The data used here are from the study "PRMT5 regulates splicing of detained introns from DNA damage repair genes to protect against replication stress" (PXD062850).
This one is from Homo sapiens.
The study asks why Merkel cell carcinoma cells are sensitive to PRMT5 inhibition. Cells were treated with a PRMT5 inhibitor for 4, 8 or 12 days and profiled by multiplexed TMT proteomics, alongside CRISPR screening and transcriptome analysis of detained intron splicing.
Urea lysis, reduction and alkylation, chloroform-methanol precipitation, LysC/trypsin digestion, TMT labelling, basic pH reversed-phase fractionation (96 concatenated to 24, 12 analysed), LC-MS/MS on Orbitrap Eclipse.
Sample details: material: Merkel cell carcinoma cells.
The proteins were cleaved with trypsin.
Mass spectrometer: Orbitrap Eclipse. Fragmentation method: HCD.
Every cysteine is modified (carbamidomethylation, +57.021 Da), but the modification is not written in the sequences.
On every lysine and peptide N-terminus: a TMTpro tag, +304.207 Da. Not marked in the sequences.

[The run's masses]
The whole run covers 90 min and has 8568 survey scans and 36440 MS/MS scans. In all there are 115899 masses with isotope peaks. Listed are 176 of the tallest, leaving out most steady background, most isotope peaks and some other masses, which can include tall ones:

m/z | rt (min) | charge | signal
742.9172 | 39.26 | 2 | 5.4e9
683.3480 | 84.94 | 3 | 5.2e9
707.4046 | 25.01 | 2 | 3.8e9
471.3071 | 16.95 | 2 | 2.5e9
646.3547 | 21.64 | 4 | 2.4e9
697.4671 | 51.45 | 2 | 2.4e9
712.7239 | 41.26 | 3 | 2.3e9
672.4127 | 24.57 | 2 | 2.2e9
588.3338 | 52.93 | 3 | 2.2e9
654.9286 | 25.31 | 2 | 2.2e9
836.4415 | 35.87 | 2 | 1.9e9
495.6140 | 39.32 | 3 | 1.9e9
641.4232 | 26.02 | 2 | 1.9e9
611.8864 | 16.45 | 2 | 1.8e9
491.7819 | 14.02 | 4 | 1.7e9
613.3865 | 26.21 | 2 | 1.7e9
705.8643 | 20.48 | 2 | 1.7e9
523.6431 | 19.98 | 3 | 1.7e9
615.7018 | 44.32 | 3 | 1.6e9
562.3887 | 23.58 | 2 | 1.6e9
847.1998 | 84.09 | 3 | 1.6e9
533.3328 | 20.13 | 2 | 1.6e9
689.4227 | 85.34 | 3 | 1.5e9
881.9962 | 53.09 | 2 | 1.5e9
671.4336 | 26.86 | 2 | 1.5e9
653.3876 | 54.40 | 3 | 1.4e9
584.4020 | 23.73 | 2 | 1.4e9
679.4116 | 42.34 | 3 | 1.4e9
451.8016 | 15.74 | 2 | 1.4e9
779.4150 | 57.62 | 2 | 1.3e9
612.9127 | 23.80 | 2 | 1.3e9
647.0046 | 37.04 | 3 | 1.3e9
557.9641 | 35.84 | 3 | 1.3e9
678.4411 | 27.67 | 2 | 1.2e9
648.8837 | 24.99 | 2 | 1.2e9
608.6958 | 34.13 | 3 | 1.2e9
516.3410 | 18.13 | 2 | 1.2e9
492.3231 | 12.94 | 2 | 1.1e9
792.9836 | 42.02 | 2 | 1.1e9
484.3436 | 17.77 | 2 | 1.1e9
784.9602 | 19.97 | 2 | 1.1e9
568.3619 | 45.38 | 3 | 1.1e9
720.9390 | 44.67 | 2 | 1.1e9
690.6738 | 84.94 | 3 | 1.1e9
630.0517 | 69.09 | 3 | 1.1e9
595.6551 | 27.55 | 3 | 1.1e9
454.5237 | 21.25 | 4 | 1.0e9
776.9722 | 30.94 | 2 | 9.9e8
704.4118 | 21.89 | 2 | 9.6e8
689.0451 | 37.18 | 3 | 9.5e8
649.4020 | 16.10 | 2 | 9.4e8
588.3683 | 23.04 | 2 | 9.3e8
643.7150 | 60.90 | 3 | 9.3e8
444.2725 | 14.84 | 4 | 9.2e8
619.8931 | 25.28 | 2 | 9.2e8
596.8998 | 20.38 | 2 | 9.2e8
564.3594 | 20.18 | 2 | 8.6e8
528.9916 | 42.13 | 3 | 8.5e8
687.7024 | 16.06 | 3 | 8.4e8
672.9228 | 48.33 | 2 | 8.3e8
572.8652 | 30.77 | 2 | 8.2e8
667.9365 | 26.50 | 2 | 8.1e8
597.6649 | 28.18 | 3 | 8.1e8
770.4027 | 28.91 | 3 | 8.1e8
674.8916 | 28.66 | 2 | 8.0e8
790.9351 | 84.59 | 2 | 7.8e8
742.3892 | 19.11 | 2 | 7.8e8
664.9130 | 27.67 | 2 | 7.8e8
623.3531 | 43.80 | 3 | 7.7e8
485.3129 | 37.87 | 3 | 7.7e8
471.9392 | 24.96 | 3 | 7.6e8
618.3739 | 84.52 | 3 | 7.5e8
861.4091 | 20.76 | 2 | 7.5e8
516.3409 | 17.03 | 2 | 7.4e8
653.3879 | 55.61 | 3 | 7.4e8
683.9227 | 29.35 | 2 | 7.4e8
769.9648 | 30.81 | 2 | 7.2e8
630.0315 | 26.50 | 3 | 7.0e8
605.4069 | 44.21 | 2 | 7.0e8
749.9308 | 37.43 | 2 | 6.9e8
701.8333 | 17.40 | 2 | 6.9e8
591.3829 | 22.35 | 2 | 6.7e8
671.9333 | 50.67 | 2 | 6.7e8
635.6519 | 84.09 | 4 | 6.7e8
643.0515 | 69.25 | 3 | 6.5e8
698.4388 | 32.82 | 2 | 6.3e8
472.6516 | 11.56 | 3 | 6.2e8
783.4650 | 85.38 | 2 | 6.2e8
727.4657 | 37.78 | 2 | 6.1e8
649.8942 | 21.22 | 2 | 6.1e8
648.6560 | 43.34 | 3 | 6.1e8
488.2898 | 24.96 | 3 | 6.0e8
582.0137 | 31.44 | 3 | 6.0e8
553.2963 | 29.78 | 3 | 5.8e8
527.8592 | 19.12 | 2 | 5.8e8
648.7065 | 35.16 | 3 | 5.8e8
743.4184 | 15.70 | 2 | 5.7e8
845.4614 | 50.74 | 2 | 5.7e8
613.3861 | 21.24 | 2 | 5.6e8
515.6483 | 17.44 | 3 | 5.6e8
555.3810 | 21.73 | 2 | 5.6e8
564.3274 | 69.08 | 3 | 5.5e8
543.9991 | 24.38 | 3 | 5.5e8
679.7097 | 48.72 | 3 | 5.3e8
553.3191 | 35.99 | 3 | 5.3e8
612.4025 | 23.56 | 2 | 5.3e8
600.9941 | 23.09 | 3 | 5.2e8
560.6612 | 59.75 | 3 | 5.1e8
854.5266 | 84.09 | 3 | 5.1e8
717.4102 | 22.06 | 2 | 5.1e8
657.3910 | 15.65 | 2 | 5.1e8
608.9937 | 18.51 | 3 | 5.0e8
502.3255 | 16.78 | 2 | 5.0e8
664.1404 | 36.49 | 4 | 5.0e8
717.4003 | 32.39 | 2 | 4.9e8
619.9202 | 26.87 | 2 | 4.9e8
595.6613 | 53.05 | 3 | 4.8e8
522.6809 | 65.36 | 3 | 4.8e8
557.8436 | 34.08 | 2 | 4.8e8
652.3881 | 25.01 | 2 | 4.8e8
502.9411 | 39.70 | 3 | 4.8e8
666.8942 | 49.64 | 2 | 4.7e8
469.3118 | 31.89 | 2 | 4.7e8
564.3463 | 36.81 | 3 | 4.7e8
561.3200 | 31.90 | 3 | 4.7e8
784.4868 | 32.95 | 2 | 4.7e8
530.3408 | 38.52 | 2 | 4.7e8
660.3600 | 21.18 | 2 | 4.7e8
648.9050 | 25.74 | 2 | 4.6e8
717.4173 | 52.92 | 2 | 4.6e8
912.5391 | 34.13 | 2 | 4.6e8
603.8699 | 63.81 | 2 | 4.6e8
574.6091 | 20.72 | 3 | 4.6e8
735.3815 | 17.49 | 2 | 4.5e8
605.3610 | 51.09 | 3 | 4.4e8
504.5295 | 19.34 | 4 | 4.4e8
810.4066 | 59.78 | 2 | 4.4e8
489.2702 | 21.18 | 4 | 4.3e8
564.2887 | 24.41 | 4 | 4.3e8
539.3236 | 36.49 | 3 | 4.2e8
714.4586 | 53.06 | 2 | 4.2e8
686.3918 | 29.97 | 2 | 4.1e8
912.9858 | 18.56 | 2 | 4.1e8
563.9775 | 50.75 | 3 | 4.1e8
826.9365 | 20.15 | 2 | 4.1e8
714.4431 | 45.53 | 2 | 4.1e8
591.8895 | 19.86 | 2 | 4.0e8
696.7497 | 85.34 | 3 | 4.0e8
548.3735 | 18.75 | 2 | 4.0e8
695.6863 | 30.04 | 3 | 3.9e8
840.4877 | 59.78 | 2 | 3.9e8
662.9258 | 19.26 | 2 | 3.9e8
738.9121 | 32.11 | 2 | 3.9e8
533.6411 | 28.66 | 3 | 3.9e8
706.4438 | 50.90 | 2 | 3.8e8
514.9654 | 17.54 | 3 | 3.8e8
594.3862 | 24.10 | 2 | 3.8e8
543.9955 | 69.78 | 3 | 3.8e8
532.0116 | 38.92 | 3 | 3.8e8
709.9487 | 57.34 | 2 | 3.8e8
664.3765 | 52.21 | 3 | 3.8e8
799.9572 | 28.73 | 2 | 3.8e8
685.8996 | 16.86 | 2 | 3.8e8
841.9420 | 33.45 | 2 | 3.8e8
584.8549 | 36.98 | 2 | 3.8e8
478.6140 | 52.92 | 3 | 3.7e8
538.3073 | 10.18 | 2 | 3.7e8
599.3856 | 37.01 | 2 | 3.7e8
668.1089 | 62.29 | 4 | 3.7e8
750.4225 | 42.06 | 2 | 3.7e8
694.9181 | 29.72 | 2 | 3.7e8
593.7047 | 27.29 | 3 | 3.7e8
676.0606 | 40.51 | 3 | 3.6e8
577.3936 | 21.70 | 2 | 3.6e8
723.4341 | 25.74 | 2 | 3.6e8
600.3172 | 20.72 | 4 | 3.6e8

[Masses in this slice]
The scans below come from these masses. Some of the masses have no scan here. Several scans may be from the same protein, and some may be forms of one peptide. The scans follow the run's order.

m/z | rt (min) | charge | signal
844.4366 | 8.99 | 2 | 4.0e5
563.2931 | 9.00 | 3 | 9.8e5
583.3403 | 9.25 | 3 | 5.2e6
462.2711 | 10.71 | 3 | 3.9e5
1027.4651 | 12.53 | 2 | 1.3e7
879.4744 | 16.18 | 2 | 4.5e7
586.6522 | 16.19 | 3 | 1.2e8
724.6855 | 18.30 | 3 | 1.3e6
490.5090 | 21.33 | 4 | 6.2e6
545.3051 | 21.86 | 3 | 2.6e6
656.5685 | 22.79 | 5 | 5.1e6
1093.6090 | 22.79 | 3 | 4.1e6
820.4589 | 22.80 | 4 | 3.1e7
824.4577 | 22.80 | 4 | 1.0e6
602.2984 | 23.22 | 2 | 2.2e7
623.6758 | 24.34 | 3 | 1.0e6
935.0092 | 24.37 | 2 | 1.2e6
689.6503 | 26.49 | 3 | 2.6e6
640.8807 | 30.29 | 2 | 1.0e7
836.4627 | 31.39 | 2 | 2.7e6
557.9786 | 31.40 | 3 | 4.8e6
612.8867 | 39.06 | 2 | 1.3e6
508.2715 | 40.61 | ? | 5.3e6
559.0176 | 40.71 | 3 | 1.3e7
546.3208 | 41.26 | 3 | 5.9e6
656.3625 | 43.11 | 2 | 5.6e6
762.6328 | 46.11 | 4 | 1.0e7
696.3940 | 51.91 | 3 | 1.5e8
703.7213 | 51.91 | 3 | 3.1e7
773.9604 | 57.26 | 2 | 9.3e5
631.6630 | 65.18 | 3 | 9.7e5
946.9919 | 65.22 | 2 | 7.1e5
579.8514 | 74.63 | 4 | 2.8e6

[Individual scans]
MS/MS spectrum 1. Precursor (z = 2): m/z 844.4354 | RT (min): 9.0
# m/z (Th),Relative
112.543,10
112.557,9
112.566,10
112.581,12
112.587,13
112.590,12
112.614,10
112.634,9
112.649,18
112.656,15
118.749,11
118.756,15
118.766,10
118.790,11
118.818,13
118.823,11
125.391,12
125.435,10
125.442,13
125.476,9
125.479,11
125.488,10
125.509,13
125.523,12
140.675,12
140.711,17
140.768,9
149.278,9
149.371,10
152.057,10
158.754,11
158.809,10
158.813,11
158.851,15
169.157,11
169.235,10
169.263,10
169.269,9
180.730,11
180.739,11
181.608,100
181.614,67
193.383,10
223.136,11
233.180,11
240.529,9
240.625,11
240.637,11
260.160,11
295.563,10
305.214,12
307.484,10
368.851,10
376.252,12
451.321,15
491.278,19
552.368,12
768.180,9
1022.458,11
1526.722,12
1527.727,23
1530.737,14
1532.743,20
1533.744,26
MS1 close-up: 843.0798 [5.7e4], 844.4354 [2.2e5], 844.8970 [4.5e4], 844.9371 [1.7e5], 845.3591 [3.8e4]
Labelled peaks: {"intact tag": 305.214, "b1": 376.252, "y1": 451.321, "b2": 491.278, "y2": 552.368, "b7": 1022.458}
Proposed sequence: ADSGEEENTK (confidence 0.90)
Protein: Protein PBDC1 (PBDC1, Q9BVG4)

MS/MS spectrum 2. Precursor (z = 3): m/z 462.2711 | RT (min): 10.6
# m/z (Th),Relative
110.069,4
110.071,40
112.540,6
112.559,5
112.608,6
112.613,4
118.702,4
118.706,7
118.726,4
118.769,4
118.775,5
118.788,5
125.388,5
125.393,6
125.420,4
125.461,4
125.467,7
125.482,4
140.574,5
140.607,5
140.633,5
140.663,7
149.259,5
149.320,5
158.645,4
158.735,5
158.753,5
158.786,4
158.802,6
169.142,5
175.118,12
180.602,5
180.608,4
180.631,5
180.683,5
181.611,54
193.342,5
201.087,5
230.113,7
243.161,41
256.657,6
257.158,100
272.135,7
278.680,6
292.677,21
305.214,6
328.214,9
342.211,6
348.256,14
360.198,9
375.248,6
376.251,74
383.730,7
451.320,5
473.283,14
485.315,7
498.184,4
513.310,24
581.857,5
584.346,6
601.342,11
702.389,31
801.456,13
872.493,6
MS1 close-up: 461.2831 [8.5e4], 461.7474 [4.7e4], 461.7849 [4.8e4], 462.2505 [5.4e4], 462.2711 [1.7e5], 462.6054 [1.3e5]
Labelled peaks: {"H immonium": 110.071, "y1": 175.118, "y3(2+)": 180.602, "int TQ": 230.113, "b2(2+)": 257.158, "y2-17": 272.135, "b3(2+)": 292.677, "intact tag": 305.214, "b4(2+)": 342.211, "a1": 348.256, "y3": 360.198, "b1": 376.251, "b5-18(2+)": 383.730, "y4": 473.283, "a2": 485.315, "b2": 513.310, "b3": 584.346, "y5": 601.342, "y6": 702.389, "y7": 801.456, "y8": 872.493}
Proposed sequence: AHAVTQLANR (confidence 0.99)
Protein: T-complex protein 1 subunit beta (CCT2, P78371)

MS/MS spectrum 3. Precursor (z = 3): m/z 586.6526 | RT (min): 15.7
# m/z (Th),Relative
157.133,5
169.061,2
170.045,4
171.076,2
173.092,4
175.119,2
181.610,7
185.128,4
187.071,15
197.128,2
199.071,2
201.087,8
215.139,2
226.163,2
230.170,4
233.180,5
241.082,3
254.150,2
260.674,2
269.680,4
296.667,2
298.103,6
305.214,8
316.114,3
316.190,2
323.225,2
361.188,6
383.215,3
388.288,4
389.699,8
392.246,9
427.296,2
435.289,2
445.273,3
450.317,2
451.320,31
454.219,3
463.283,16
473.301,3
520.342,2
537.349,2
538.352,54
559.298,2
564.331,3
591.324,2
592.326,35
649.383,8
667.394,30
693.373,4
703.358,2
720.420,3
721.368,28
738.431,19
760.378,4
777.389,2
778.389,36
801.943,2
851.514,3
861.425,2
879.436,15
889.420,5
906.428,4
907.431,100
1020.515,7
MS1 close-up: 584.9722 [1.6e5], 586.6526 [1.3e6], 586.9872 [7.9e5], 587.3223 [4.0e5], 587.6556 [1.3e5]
Labelled peaks: {"int LA-28": 157.133, "int EG-18": 169.061, "int AE-28": 173.092, "int LA": 185.128, "int EG": 187.071, "int AE": 201.087, "y1(2+)": 226.163, "y2-18(2+)": 260.674, "y2(2+)": 269.680, "int EEG-18": 298.103, "intact tag": 305.214, "int EEG": 316.114, "b1": 392.246, "a2": 435.289, "b2-18": 445.273, "y1": 451.320, "b2": 463.283, "y2-18": 520.342, "y2": 538.352, "a3": 564.331, "b3": 592.326, "y3-18": 649.383, "y3": 667.394, "a4": 693.373, "b4-18": 703.358, "y4-18": 720.420, "b4": 721.368, "y4": 738.431, "b5-18": 760.378, "b5": 778.389, "y5": 851.514, "a6": 879.436, "b6-18": 889.420, "b6": 907.431, "b7": 1020.515}
Proposed sequence: SAEEGELAESK (confidence 0.99)
Protein: 182 kDa tankyrase-1-binding protein (TNKS1BP1, Q9C0C2)

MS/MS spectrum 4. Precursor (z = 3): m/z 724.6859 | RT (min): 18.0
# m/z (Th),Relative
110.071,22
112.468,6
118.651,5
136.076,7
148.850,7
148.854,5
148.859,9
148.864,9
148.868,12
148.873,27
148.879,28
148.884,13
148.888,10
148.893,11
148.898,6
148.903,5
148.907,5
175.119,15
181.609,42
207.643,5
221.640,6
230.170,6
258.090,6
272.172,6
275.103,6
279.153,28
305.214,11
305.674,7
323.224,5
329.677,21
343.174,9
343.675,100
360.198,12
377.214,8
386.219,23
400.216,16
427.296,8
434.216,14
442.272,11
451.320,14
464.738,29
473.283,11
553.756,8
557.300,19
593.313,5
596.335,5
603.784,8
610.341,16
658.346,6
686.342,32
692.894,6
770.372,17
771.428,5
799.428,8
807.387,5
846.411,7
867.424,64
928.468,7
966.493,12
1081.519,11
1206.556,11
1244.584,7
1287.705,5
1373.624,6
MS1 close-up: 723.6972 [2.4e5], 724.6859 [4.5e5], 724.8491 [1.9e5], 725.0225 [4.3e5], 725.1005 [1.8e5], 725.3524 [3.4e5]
Labelled peaks: {"H immonium": 110.071, "Y immonium": 136.076, "y1": 175.119, "b1(2+)": 221.640, "int PC": 258.090, "b2(2+)": 279.153, "intact tag": 305.214, "y5(2+)": 305.674, "y3-17": 343.174, "b3(2+)": 343.675, "y3": 360.198, "b4(2+)": 400.216, "y7(2+)": 434.216, "b1": 442.272, "b5(2+)": 464.738, "y4": 473.283, "b2": 557.300, "y5-17": 593.313, "b7(2+)": 603.784, "y5": 610.341, "a3": 658.346, "b3": 686.342, "y6": 770.372, "a4": 771.428, "b4": 799.428, "y7": 867.424, "b5": 928.468, "y8": 966.493, "y9": 1081.519, "b7": 1206.556, "y10": 1244.584, "y11": 1373.624}
Proposed sequence: HDEIEYDVPCHLQGR (confidence 0.99)
Protein: Headcase protein homolog (HECA, Q9UBI9)

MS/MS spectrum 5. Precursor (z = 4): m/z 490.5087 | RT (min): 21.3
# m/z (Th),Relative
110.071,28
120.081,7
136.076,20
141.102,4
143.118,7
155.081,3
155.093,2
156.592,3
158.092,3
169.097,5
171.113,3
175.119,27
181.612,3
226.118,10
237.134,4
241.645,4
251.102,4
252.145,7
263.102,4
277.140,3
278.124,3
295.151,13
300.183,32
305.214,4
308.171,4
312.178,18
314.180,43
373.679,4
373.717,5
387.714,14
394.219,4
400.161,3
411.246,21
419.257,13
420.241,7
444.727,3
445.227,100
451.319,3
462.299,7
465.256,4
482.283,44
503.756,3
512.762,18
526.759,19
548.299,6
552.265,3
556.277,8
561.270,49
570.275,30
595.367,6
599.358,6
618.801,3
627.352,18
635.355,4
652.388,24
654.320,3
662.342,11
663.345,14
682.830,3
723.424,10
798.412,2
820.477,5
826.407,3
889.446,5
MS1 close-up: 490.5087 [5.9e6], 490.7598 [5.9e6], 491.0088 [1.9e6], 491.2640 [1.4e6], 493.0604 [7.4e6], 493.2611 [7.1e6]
Labelled peaks: {"H immonium": 110.071, "F immonium": 120.081, "Y immonium": 136.076, "int PA-28": 141.102, "int GL-28": 143.118, "y2(2+)": 156.592, "y1-17": 158.092, "int PA": 169.097, "int GL": 171.113, "y1": 175.119, "int PAG": 226.118, "int VH": 237.134, "y4(2+)": 241.645, "int YS": 251.102, "int FD": 263.102, "y2-17": 295.151, "intact tag": 305.214, "int AVH": 308.171, "y2": 312.178, "b3(2+)": 314.180, "b4(2+)": 387.714, "y3-17": 394.219, "int HFD": 400.161, "y3": 411.246, "b1": 419.257, "b5(2+)": 445.227, "a2": 462.299, "y4-17": 465.256, "y4": 482.283, "b6(2+)": 526.759, "b7-18(2+)": 561.270, "b7(2+)": 570.275, "y5": 595.367, "a3": 599.358, "b8(2+)": 618.801, "b3": 627.352, "y6": 652.388, "b9(2+)": 654.320, "b10(2+)": 682.830, "y7": 723.424, "y8": 820.477, "b5": 889.446}
Proposed sequence: NAHFDYSPAGLAVHR (confidence 0.99)
Protein: Headcase protein homolog (HECA, Q9UBI9)

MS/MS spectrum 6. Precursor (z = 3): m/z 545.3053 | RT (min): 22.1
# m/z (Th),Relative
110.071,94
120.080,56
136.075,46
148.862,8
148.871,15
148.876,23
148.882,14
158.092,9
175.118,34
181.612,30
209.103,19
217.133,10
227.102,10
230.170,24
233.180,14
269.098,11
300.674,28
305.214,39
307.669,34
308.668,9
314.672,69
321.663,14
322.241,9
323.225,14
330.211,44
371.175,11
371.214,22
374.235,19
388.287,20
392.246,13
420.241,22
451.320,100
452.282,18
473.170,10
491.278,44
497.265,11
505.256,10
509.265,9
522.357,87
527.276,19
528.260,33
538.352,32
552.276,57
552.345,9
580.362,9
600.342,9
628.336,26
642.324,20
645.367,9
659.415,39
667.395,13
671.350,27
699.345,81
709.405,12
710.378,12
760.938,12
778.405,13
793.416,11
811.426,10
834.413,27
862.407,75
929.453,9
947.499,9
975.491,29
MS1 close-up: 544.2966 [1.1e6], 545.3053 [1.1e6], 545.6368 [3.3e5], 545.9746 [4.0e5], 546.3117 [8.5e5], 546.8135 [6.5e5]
Labelled peaks: {"H immonium": 110.071, "F immonium": 120.080, "Y immonium": 136.075, "int HA": 209.103, "intact tag": 305.214, "y3(2+)": 330.211, "b1": 392.246, "y1": 451.320, "y2": 522.357, "b2": 552.276, "y3": 659.415, "a3": 671.350, "b3": 699.345, "a4": 834.413, "b4": 862.407, "a5": 947.499, "b5": 975.491}
Proposed sequence: SCFYIHAK (confidence 0.99)
Protein: Probable ATP-dependent RNA helicase DDX6 (DDX6, P26196)

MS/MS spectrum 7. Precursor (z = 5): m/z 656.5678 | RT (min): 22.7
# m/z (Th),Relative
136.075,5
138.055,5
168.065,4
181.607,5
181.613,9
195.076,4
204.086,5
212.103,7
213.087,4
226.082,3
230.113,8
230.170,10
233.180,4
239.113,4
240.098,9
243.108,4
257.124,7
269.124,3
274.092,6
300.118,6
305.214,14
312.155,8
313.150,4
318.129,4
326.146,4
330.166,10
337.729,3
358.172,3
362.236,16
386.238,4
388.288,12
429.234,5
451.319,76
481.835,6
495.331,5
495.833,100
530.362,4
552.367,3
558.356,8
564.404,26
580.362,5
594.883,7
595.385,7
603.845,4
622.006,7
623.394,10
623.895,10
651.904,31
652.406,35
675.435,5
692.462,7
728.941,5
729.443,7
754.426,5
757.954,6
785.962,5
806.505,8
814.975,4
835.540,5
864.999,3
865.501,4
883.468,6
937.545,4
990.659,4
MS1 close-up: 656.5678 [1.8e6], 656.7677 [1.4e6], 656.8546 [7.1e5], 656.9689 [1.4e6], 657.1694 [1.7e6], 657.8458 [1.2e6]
Labelled peaks: {"int GGP": 212.103, "int TQ": 230.113, "int NQ": 243.108, "int QQ": 257.124, "int GGPG": 269.124, "intact tag": 305.214, "int PTGG": 313.150, "int PGGGG": 326.146, "int QTQ": 358.172, "b1": 362.236, "y1": 451.319, "b4(2+)": 495.833, "a3": 530.362, "b3": 558.356, "y2": 564.404, "b6(2+)": 594.883, "b6(2+)+i": 595.385, "b7(2+)": 623.394, "b7(2+)+i": 623.895, "b8(2+)": 651.904, "b8(2+)+i": 652.406, "y3-17": 675.435, "y3": 692.462, "b10(2+)": 728.941, "b10(2+)+i": 729.443, "b12(2+)": 785.962, "y4": 806.505, "b14(2+)": 864.999, "b14(2+)+i": 865.501, "y13(2+)": 883.468, "y5": 937.545, "b4": 990.659}
Proposed sequence: GPVKPTGGPGGGGTQTQQQMNQLK (confidence 0.99)
Protein: Probable ATP-dependent RNA helicase DDX6 (DDX6, P26196)

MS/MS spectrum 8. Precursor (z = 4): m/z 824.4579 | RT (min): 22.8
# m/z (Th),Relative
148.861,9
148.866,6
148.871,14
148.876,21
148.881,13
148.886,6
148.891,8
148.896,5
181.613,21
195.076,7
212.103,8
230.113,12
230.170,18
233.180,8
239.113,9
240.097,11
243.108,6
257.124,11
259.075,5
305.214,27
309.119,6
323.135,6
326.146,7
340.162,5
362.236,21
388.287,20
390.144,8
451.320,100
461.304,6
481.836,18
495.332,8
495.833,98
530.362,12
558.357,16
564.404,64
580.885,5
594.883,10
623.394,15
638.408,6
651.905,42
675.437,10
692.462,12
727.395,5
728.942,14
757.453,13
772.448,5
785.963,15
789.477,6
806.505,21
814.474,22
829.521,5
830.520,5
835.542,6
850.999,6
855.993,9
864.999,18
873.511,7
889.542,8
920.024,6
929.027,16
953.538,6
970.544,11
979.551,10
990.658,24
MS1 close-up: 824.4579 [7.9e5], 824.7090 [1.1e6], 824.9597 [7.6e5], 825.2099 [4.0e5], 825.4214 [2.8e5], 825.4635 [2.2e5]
Compared with scan 7, this peptide measures about 16.00 Da heavier. Shared peaks include scan 7's b8(2+), b10(2+), b12(2+), b14(2+), y1, y2, y3 and y4. Shifted by that mass: that scan's y5 to 953.538.
Labelled peaks: {"int GGP": 212.103, "int TQ": 230.113, "int NQ": 243.108, "int QQ": 257.124, "intact tag": 305.214, "int PGGGG": 326.146, "b1": 362.236, "int QM(+15.99)N": 390.144, "y1": 451.320, "b4(2+)": 495.833, "a3": 530.362, "b3": 558.357, "y2": 564.404, "b6(2+)": 594.883, "b7(2+)": 623.394, "b8(2+)": 651.905, "y3-17": 675.437, "y3": 692.462, "b10(2+)": 728.942, "b11(2+)": 757.453, "b12(2+)": 785.963, "y4-17": 789.477, "y4": 806.505, "b13(2+)": 814.474, "b14-18(2+)": 855.993, "b14(2+)": 864.999, "y5-64": 889.542, "b15-18(2+)": 920.024, "b15(2+)": 929.027, "y5": 953.538, "b16-18(2+)": 970.544, "b16(2+)": 979.551, "b4": 990.658}
Proposed sequence: GPVKPTGGPGGGGTQTQQQM(+15.99)NQLK (confidence 0.99)
Protein: Probable ATP-dependent RNA helicase DDX6 (DDX6, P26196)

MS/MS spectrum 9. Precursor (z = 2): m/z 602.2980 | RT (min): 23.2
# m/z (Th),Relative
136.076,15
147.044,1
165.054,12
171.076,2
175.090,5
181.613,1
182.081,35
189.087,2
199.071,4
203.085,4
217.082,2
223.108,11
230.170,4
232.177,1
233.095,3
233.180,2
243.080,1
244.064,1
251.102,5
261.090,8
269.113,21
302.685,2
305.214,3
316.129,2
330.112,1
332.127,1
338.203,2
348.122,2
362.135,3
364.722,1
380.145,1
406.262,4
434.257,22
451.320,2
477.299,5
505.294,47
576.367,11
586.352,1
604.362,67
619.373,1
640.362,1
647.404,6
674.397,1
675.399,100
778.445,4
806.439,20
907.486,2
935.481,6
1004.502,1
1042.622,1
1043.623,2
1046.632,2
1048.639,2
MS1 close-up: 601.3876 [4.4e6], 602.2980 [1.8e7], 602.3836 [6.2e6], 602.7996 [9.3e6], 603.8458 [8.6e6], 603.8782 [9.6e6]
Labelled peaks: {"Y immonium": 136.076, "int AM-28": 175.090, "y1": 182.081, "int ES-28": 189.087, "int ES-18": 199.071, "int AM": 203.085, "int ES": 217.082, "int ME-28": 233.095, "int ME-18": 243.080, "y2-18": 251.102, "int ME": 261.090, "y2": 269.113, "intact tag": 305.214, "int MES-18": 330.112, "int AME": 332.127, "int MES": 348.122, "y3-18": 380.145, "a1": 406.262, "b1": 434.257, "a2": 477.299, "b2": 505.294, "a3": 576.367, "b3-18": 586.352, "b3": 604.362, "a4": 647.404, "b4": 675.399, "a5": 778.445, "b5": 806.439, "a6": 907.486, "b6": 935.481, "b7-18": 1004.502}
Proposed sequence: EAVAMESY (confidence 0.99)
Protein: T-complex protein 1 subunit beta (CCT2, P78371)

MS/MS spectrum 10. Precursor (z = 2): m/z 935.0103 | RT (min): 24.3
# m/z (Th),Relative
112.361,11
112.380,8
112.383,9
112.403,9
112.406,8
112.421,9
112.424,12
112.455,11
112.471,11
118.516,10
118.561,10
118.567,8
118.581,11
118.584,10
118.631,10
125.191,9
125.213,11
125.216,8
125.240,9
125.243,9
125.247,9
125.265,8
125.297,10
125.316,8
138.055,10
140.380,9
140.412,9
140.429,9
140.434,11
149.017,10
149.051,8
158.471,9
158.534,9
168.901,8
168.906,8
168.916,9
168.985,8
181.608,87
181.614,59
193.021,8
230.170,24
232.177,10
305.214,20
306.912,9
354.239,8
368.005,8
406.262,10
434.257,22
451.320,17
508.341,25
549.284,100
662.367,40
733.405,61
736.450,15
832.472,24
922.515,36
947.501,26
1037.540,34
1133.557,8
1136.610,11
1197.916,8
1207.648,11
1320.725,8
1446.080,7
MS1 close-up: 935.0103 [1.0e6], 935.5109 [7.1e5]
Labelled peaks: {"intact tag": 305.214, "a1": 406.262, "b1": 434.257, "y1": 451.320, "y2": 508.341, "b2": 549.284, "b3": 662.367, "b4": 733.405, "y4": 736.450, "b5": 832.472, "y6": 922.515, "b6": 947.501, "y7": 1037.540, "b8": 1133.557, "y8": 1136.610, "y9": 1207.648, "y10": 1320.725}
Proposed sequence: EDIAVN(+0.98)GEVEGK (confidence 0.99)
Protein: Neurofilament medium polypeptide (NEFM, P07197)

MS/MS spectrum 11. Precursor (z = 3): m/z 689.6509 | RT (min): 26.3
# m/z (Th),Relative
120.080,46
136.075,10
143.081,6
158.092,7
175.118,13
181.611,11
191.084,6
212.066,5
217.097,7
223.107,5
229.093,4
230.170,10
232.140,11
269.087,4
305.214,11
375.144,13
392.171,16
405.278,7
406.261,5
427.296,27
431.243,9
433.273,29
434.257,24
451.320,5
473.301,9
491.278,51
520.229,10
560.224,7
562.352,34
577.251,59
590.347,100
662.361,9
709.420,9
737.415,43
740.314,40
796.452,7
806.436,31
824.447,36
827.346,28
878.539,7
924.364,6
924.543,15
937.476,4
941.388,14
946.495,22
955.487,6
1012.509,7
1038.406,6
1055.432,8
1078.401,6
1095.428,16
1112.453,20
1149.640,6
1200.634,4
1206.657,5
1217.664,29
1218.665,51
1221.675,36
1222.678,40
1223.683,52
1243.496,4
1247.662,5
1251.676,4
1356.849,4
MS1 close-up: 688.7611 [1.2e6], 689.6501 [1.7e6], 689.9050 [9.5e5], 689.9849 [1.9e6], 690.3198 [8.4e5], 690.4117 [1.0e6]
Labelled peaks: {"F immonium": 120.080, "Y immonium": 136.075, "y1-17": 158.092, "y1": 175.118, "int NN": 229.093, "y2": 232.140, "intact tag": 305.214, "y3-17": 375.144, "y3": 392.171, "a1": 406.261, "b1": 434.257, "b2": 491.278, "y4": 520.229, "y5-17": 560.224, "a3": 562.352, "y5": 577.251, "b3": 590.347, "a4": 709.420, "b4": 737.415, "y6": 740.314, "a5": 796.452, "b5-18": 806.436, "b5": 824.447, "y7": 827.346, "y8-17": 924.364, "b6-18": 937.476, "y8": 941.388, "b6": 955.487, "b7": 1012.509, "y9-17": 1038.406, "y9": 1055.432, "y10-17": 1095.428, "y10": 1112.453, "y11": 1243.496}
Proposed sequence: EGVFSMGNNSYGQCGR (confidence 0.99)
Protein: RCC1-like G exchanging factor-like protein (RCC1L, Q96I51)

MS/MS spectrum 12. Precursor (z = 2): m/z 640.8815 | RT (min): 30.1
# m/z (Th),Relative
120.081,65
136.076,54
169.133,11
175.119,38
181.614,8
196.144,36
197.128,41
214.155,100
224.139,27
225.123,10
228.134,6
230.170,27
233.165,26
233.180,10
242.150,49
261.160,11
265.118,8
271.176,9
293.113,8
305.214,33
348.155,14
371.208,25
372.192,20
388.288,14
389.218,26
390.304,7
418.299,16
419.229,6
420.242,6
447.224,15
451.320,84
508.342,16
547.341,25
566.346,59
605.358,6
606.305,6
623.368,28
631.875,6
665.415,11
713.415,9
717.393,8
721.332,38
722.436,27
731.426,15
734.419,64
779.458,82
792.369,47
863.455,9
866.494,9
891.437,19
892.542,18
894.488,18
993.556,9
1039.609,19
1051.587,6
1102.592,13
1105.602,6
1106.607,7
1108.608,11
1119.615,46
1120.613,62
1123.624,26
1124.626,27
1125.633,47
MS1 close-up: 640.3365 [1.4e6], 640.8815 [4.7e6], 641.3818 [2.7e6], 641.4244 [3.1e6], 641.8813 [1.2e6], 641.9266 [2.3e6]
Labelled peaks: {"Y immonium": 136.076, "y1": 175.119, "y2-17": 271.176, "intact tag": 305.214, "a1": 390.304, "b1": 418.299, "b2": 547.341, "precursor-18(2+)": 631.875, "b4-18": 713.415, "y6-17": 717.393, "b4": 731.426, "y6": 734.419, "y7": 863.455, "a5": 866.494, "b5": 894.488, "b6": 993.556}
Proposed sequence: LEPSYVIR (confidence 0.90); else LEPSYVLR (confidence 0.10)
I/L variants: identical fragment masses.
Protein: Vacuolar protein sorting-associated protein 11 homolog (VPS11, Q9H270) (or a close relative)

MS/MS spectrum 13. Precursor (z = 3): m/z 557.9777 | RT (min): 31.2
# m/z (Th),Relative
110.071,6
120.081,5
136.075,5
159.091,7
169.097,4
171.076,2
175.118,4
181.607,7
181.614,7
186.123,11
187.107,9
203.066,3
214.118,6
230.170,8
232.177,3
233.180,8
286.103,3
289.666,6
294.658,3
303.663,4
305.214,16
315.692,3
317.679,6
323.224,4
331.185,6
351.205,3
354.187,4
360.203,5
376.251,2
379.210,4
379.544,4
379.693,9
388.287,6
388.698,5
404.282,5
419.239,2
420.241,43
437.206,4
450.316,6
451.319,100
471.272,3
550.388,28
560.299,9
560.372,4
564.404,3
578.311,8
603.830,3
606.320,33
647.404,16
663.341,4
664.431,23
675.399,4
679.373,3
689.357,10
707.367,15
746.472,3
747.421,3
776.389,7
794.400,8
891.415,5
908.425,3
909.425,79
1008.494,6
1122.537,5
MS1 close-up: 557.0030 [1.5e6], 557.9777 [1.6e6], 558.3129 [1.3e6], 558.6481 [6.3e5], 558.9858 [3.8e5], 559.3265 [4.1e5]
Labelled peaks: {"W immonium": 159.091, "int VN-28": 186.123, "int SD": 203.066, "int VN": 214.118, "intact tag": 305.214, "b1": 420.241, "y1": 451.319, "y2": 550.388, "b2": 606.320, "y3-17": 647.404, "y3": 664.431, "a3": 679.373, "b3-18": 689.357, "b3": 707.367, "y4-17": 746.472, "b4-18": 776.389, "b4": 794.400, "b5-18": 891.415, "b5": 909.425, "b6": 1008.494, "b7": 1122.537}
Proposed sequence: DWTSDVNVK (confidence 0.99)
Protein: 182 kDa tankyrase-1-binding protein (TNKS1BP1, Q9C0C2)

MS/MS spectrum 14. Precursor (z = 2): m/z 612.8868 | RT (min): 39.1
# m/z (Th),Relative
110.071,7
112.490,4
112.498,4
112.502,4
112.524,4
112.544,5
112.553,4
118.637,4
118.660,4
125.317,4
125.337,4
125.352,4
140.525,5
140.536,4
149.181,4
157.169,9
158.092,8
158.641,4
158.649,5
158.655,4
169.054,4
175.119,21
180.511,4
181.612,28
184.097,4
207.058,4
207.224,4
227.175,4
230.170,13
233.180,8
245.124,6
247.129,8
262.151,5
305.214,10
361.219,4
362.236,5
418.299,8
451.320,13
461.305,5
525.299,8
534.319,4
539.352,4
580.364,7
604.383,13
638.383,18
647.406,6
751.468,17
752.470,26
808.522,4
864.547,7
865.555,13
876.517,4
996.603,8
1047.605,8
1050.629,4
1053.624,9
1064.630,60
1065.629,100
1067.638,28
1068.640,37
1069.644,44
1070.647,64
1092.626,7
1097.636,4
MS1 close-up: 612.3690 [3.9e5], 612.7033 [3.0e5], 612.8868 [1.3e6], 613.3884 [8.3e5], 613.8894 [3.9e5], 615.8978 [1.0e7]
Labelled peaks: {"y1-17": 158.092, "y1": 175.119, "y2-17": 245.124, "y2": 262.151, "intact tag": 305.214, "y3": 361.219, "b1": 362.236, "b2": 525.299, "b3": 638.383, "b4": 751.468, "b5": 864.547}
Proposed sequence: GYLIIVSR (confidence 0.90)
Protein: Vacuolar protein sorting-associated protein 11 homolog (VPS11, Q9H270)

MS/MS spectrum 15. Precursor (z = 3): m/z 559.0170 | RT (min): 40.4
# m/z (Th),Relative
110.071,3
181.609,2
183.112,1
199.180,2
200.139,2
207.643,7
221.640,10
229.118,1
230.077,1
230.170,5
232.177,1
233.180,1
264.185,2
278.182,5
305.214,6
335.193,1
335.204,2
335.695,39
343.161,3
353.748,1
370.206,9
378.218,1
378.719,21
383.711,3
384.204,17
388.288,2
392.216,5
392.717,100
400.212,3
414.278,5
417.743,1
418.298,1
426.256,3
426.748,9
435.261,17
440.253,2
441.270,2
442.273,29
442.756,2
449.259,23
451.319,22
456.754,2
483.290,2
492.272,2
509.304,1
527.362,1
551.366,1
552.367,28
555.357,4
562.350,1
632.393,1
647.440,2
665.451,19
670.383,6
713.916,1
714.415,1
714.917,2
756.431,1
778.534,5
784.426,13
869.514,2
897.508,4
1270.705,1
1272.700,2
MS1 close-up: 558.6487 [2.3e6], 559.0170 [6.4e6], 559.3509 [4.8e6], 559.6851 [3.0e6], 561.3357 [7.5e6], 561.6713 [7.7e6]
Labelled peaks: {"H immonium": 110.071, "b1(2+)": 221.640, "int LD": 229.118, "int DN": 230.077, "b2(2+)": 278.182, "intact tag": 305.214, "b3(2+)": 335.695, "int LDN": 343.161, "b4-18(2+)": 383.711, "b4-17(2+)": 384.204, "b4(2+)": 392.717, "a1": 414.278, "b5-18(2+)": 440.253, "b1": 442.273, "b5(2+)": 449.259, "y1": 451.319, "a2": 527.362, "y2": 552.367, "b2": 555.357, "y3-18": 647.440, "y3": 665.451, "b3": 670.383, "a4": 756.431, "y4": 778.534, "b4": 784.426, "a5": 869.514, "b5": 897.508}
Proposed sequence: HLDNLLLTK (confidence 0.99)
Protein: Phosphatidylinositol 3-kinase catalytic subunit type 3 (PIK3C3, Q8NEB9)

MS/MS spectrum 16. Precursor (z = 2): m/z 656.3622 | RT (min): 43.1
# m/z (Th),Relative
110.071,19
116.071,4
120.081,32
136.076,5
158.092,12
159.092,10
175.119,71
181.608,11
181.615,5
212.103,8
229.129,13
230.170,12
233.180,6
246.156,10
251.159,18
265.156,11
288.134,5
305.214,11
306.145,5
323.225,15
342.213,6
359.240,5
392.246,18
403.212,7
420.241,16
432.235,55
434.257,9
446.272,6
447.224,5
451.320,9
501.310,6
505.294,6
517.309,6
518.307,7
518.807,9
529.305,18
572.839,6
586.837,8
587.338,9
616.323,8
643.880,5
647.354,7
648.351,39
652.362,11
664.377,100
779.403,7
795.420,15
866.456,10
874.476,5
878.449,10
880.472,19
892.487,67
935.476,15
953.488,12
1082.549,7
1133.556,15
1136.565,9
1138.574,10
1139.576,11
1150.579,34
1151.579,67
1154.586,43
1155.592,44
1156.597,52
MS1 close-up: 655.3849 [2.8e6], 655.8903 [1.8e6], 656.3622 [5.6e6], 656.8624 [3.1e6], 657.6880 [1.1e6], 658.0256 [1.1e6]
Labelled peaks: {"F immonium": 120.081, "y1-17": 158.092, "y1": 175.119, "y2-17": 229.129, "y2": 246.156, "int FAS-18": 288.134, "intact tag": 305.214, "int FAS": 306.145, "y3-17": 342.213, "y3": 359.240, "a1": 392.246, "b1": 420.241, "y4": 446.272, "int LDFA": 447.224, "y5": 517.309, "precursor-18(2+)": 647.354, "b3": 648.351, "y6": 664.377, "y7": 779.403, "b4": 795.420, "b5": 866.456, "y8-18": 874.476, "y8": 892.487, "b6-18": 935.476, "b6": 953.488}
Proposed sequence: DLDFASLAR (confidence 0.90)
Protein: ATP-dependent RNA helicase DDX55 (DDX55, Q8NHQ9)

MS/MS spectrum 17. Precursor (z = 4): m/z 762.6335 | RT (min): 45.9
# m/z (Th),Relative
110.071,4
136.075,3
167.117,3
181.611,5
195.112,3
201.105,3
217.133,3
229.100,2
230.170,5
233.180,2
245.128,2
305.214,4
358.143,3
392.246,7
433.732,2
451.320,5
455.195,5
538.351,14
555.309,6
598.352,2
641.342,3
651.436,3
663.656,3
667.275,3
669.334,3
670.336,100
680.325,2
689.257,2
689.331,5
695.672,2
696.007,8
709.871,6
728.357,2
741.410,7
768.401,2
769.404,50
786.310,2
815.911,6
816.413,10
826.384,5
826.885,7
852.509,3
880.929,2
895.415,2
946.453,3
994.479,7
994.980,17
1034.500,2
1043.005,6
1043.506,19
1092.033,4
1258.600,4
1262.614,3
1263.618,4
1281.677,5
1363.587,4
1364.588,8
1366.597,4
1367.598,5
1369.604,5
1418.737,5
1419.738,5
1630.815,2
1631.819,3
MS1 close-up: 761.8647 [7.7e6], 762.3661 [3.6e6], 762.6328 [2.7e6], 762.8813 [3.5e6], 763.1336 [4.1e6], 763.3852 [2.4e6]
Labelled peaks: none
Proposed sequence: unidentified

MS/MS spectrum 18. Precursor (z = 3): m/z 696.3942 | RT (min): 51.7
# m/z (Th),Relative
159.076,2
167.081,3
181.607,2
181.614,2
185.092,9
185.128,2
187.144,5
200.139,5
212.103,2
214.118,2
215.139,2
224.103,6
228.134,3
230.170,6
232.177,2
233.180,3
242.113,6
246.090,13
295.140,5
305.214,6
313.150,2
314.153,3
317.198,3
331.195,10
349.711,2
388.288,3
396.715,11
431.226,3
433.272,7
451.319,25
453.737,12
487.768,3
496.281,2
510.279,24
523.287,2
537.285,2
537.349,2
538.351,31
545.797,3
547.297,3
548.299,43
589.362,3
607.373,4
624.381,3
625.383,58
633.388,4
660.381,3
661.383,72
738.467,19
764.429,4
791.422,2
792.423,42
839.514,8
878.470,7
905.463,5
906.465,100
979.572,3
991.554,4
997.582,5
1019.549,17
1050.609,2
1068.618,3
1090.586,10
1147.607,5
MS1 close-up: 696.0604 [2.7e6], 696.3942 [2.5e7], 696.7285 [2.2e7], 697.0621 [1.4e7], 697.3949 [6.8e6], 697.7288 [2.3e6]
Labelled peaks: {"int GT": 159.076, "int IA": 185.128, "int TL-28": 187.144, "int NI-28": 200.139, "int TL": 215.139, "int NI": 228.134, "int MN": 246.090, "intact tag": 305.214, "b1": 433.272, "y1": 451.319, "y2": 538.351, "b2": 548.299, "y3-18": 607.373, "y3": 625.383, "a3": 633.388, "b3": 661.383, "y4": 738.467, "a4": 764.429, "b4": 792.423, "y5": 839.514, "a5": 878.470, "b5": 906.465, "y7-18": 979.572, "a6": 991.554, "y7": 997.582, "b6": 1019.549, "y8-18": 1050.609, "y8": 1068.618, "b7": 1090.586, "b8": 1147.607}
Proposed sequence: QDLMNIAGTTLSSK (confidence 0.99)
Protein: T-complex protein 1 subunit beta (CCT2, P78371)

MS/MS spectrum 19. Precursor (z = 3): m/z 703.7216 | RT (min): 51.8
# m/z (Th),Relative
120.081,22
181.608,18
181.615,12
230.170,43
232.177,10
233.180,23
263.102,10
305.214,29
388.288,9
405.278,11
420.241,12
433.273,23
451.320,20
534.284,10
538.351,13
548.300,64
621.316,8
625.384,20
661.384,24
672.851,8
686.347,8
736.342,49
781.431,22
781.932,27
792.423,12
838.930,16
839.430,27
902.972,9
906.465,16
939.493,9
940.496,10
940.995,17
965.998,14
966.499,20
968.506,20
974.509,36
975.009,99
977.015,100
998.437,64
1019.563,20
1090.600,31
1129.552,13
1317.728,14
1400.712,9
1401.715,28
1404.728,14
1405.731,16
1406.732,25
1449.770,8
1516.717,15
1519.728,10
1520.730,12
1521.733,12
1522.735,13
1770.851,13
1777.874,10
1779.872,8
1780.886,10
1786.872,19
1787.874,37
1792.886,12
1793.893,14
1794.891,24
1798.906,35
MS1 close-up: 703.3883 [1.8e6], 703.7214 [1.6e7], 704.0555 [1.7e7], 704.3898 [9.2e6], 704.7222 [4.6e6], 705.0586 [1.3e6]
Labelled peaks: none
Proposed sequence: unassigned

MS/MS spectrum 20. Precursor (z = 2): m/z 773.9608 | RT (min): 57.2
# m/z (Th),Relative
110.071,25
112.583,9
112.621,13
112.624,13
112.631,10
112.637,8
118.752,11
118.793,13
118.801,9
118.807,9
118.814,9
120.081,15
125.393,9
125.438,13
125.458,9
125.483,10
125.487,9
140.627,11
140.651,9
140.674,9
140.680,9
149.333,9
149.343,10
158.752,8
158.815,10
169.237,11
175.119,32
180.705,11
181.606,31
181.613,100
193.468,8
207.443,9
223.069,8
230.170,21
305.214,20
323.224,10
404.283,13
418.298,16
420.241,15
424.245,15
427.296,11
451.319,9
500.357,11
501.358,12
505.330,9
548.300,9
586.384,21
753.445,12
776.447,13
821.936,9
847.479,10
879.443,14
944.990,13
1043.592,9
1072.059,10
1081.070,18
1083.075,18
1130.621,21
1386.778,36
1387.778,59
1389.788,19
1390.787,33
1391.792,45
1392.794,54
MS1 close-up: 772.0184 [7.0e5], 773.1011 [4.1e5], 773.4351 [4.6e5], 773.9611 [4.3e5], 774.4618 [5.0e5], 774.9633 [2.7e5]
Labelled peaks: {"y1": 175.119, "intact tag": 305.214, "b1": 418.298, "y4": 500.357, "b2": 505.330, "b5": 776.447, "b6": 847.479}
Proposed sequence: LSAAEAAEVILR (confidence 0.80)
Protein: T-complex protein 1 subunit beta (CCT2, P78371), if the peptide is right

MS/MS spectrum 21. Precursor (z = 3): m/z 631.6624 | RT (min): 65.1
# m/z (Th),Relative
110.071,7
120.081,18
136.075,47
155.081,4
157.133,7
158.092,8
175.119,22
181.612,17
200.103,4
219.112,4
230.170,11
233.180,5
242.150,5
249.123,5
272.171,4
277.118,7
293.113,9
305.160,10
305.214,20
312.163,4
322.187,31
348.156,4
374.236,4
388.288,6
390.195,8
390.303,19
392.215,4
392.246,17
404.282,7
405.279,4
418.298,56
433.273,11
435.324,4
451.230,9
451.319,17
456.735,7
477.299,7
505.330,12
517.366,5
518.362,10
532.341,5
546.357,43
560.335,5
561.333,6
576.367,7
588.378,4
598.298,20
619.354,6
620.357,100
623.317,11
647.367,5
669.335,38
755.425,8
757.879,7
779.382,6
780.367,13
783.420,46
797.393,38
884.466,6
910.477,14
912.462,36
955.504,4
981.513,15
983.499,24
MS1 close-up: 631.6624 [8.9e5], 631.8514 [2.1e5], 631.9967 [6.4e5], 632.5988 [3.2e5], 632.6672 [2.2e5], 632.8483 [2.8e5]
Labelled peaks: {"F immonium": 120.081, "Y immonium": 136.075, "y1-17": 158.092, "y1": 175.119, "int QA": 200.103, "int AF": 219.112, "int LQ": 242.150, "int FE-28": 249.123, "int FE": 277.118, "int YE": 293.113, "y2-17": 305.160, "intact tag": 305.214, "y2": 322.187, "int AFE": 348.156, "y6-18(2+)": 390.195, "b1": 392.246, "y3": 451.230, "b2": 505.330, "y4": 598.298, "b3": 620.357, "y5": 669.335, "a4": 755.425, "y6-18": 779.382, "y6-17": 780.367, "b4": 783.420, "y6": 797.393, "a5": 884.466, "y7": 910.477, "b5": 912.462, "a6": 955.504, "y8": 981.513, "b6": 983.499}
Proposed sequence: SLDYEALQAFEFR (confidence 0.99)
Protein: Protocadherin beta-15 (PCDHB15, Q9Y5E8) (or a close relative)

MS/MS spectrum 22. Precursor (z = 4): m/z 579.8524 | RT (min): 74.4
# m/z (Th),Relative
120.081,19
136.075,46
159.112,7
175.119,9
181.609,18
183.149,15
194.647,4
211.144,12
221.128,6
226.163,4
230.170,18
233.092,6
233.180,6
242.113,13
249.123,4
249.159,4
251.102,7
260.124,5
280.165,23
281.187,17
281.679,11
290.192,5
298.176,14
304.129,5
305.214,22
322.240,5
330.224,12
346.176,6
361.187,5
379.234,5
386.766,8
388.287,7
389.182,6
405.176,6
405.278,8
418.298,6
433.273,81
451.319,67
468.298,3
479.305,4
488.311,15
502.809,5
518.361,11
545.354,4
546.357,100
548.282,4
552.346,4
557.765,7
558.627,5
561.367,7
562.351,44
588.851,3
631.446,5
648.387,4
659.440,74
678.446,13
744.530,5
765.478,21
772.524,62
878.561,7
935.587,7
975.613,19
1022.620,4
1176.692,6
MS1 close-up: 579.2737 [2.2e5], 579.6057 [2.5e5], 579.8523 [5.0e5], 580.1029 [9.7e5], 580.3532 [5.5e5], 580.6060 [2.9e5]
Labelled peaks: {"F immonium": 120.081, "Y immonium": 136.075, "int PL-28": 183.149, "int PL": 211.144, "int TF-28": 221.128, "y1(2+)": 226.163, "int YS-18": 233.092, "int SAT-18": 242.113, "int TF": 249.123, "int YS": 251.102, "int SAT": 260.124, "int PLS-18": 280.165, "y2-17(2+)": 281.679, "y2(2+)": 290.192, "int PLS": 298.176, "intact tag": 305.214, "int TFP": 346.176, "a1": 405.278, "b1": 433.273, "y1": 451.319, "y6-18(2+)": 479.305, "y6(2+)": 488.311, "a2": 518.361, "b2": 546.357, "y2-18": 561.367, "y2-17": 562.351, "a3": 631.446, "b3": 659.440, "y3": 678.446, "a4": 744.530, "y4": 765.478, "b4": 772.524, "y5": 878.561, "b5": 935.587, "y6": 975.613, "b6": 1022.620, "b8-18": 1176.692}
Proposed sequence: QILLYSATFPLSVQK (confidence 0.99)
Protein: Probable ATP-dependent RNA helicase DDX6 (DDX6, P26196)

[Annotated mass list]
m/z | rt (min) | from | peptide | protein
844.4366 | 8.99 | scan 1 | ADSGEEENTK | PBDC1
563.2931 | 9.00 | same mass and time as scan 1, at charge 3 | ADSGEEENTK | PBDC1
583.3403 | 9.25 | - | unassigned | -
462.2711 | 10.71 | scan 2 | AHAVTQLANR | CCT2
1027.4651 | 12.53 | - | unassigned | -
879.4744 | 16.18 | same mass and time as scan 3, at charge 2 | SAEEGELAESK | TNKS1BP1
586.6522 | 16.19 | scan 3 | SAEEGELAESK | TNKS1BP1
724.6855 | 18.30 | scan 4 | HDEIEYDVPCHLQGR | HECA
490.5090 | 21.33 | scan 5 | NAHFDYSPAGLAVHR | HECA
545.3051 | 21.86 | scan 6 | SCFYIHAK | DDX6
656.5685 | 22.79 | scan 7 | GPVKPTGGPGGGGTQTQQQMNQLK | DDX6
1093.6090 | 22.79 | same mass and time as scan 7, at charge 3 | GPVKPTGGPGGGGTQTQQQMNQLK | DDX6
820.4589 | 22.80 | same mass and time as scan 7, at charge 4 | GPVKPTGGPGGGGTQTQQQMNQLK | DDX6
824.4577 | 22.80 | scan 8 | GPVKPTGGPGGGGTQTQQQM(+15.99)NQLK | DDX6
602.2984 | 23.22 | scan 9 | EAVAMESY | CCT2
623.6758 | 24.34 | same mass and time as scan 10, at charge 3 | EDIAVN(+0.98)GEVEGK | NEFM
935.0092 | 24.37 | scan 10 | EDIAVN(+0.98)GEVEGK | NEFM
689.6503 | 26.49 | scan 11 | EGVFSMGNNSYGQCGR | RCC1L
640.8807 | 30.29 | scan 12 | LEPSYVIR | VPS11 (or a close relative)
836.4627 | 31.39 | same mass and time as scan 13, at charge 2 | DWTSDVNVK | TNKS1BP1
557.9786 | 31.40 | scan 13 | DWTSDVNVK | TNKS1BP1
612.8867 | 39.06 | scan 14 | GYLIIVSR | VPS11
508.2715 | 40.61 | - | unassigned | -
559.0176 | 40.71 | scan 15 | HLDNLLLTK | PIK3C3
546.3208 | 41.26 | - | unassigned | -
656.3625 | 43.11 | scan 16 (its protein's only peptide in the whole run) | DLDFASLAR | DDX55 (rests on one peptide)
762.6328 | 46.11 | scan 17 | unassigned | -
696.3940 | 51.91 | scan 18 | QDLMNIAGTTLSSK | CCT2
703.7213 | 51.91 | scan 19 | unassigned | -
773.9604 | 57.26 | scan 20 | LSAAEAAEVILR (uncertain) | CCT2, if the peptide is right
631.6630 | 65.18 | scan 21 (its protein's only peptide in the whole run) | SLDYEALQAFEFR | PCDHB15 (or a close relative) (rests on one peptide)
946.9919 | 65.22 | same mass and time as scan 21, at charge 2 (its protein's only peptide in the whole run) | SLDYEALQAFEFR | PCDHB15 (or a close relative) (rests on one peptide)
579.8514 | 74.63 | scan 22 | QILLYSATFPLSVQK | DDX6

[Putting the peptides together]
- Scans 2, 9 and 18: 3 peptides of T-complex protein 1 subunit beta (CCT2, P78371). These scans cover residues 157-170, 418-427 and 432-439 of its 535 residues. Scan 20 may belong here too.
- Scans 3 and 13: 2 peptides of 182 kDa tankyrase-1-binding protein (TNKS1BP1, Q9C0C2). These scans cover residues 1226-1234 and 1666-1676 of its 1729 residues.
- Scans 4 and 5: 2 peptides of Headcase protein homolog (HECA, Q9UBI9). These scans cover residues 319-333 and 425-439 of its 543 residues.
- Scans 6, 7, 8 and 22: 3 peptides of Probable ATP-dependent RNA helicase DDX6 (DDX6, P26196). These scans cover residues 23-46, 272-286 and 360-367 of its 483 residues.
- Scans 12 and 14: 2 peptides of Vacuolar protein sorting-associated protein 11 homolog (VPS11, Q9H270). These scans cover residues 281-288 and 418-425 of its 941 residues. 1 of the peptides could also come from a close relative.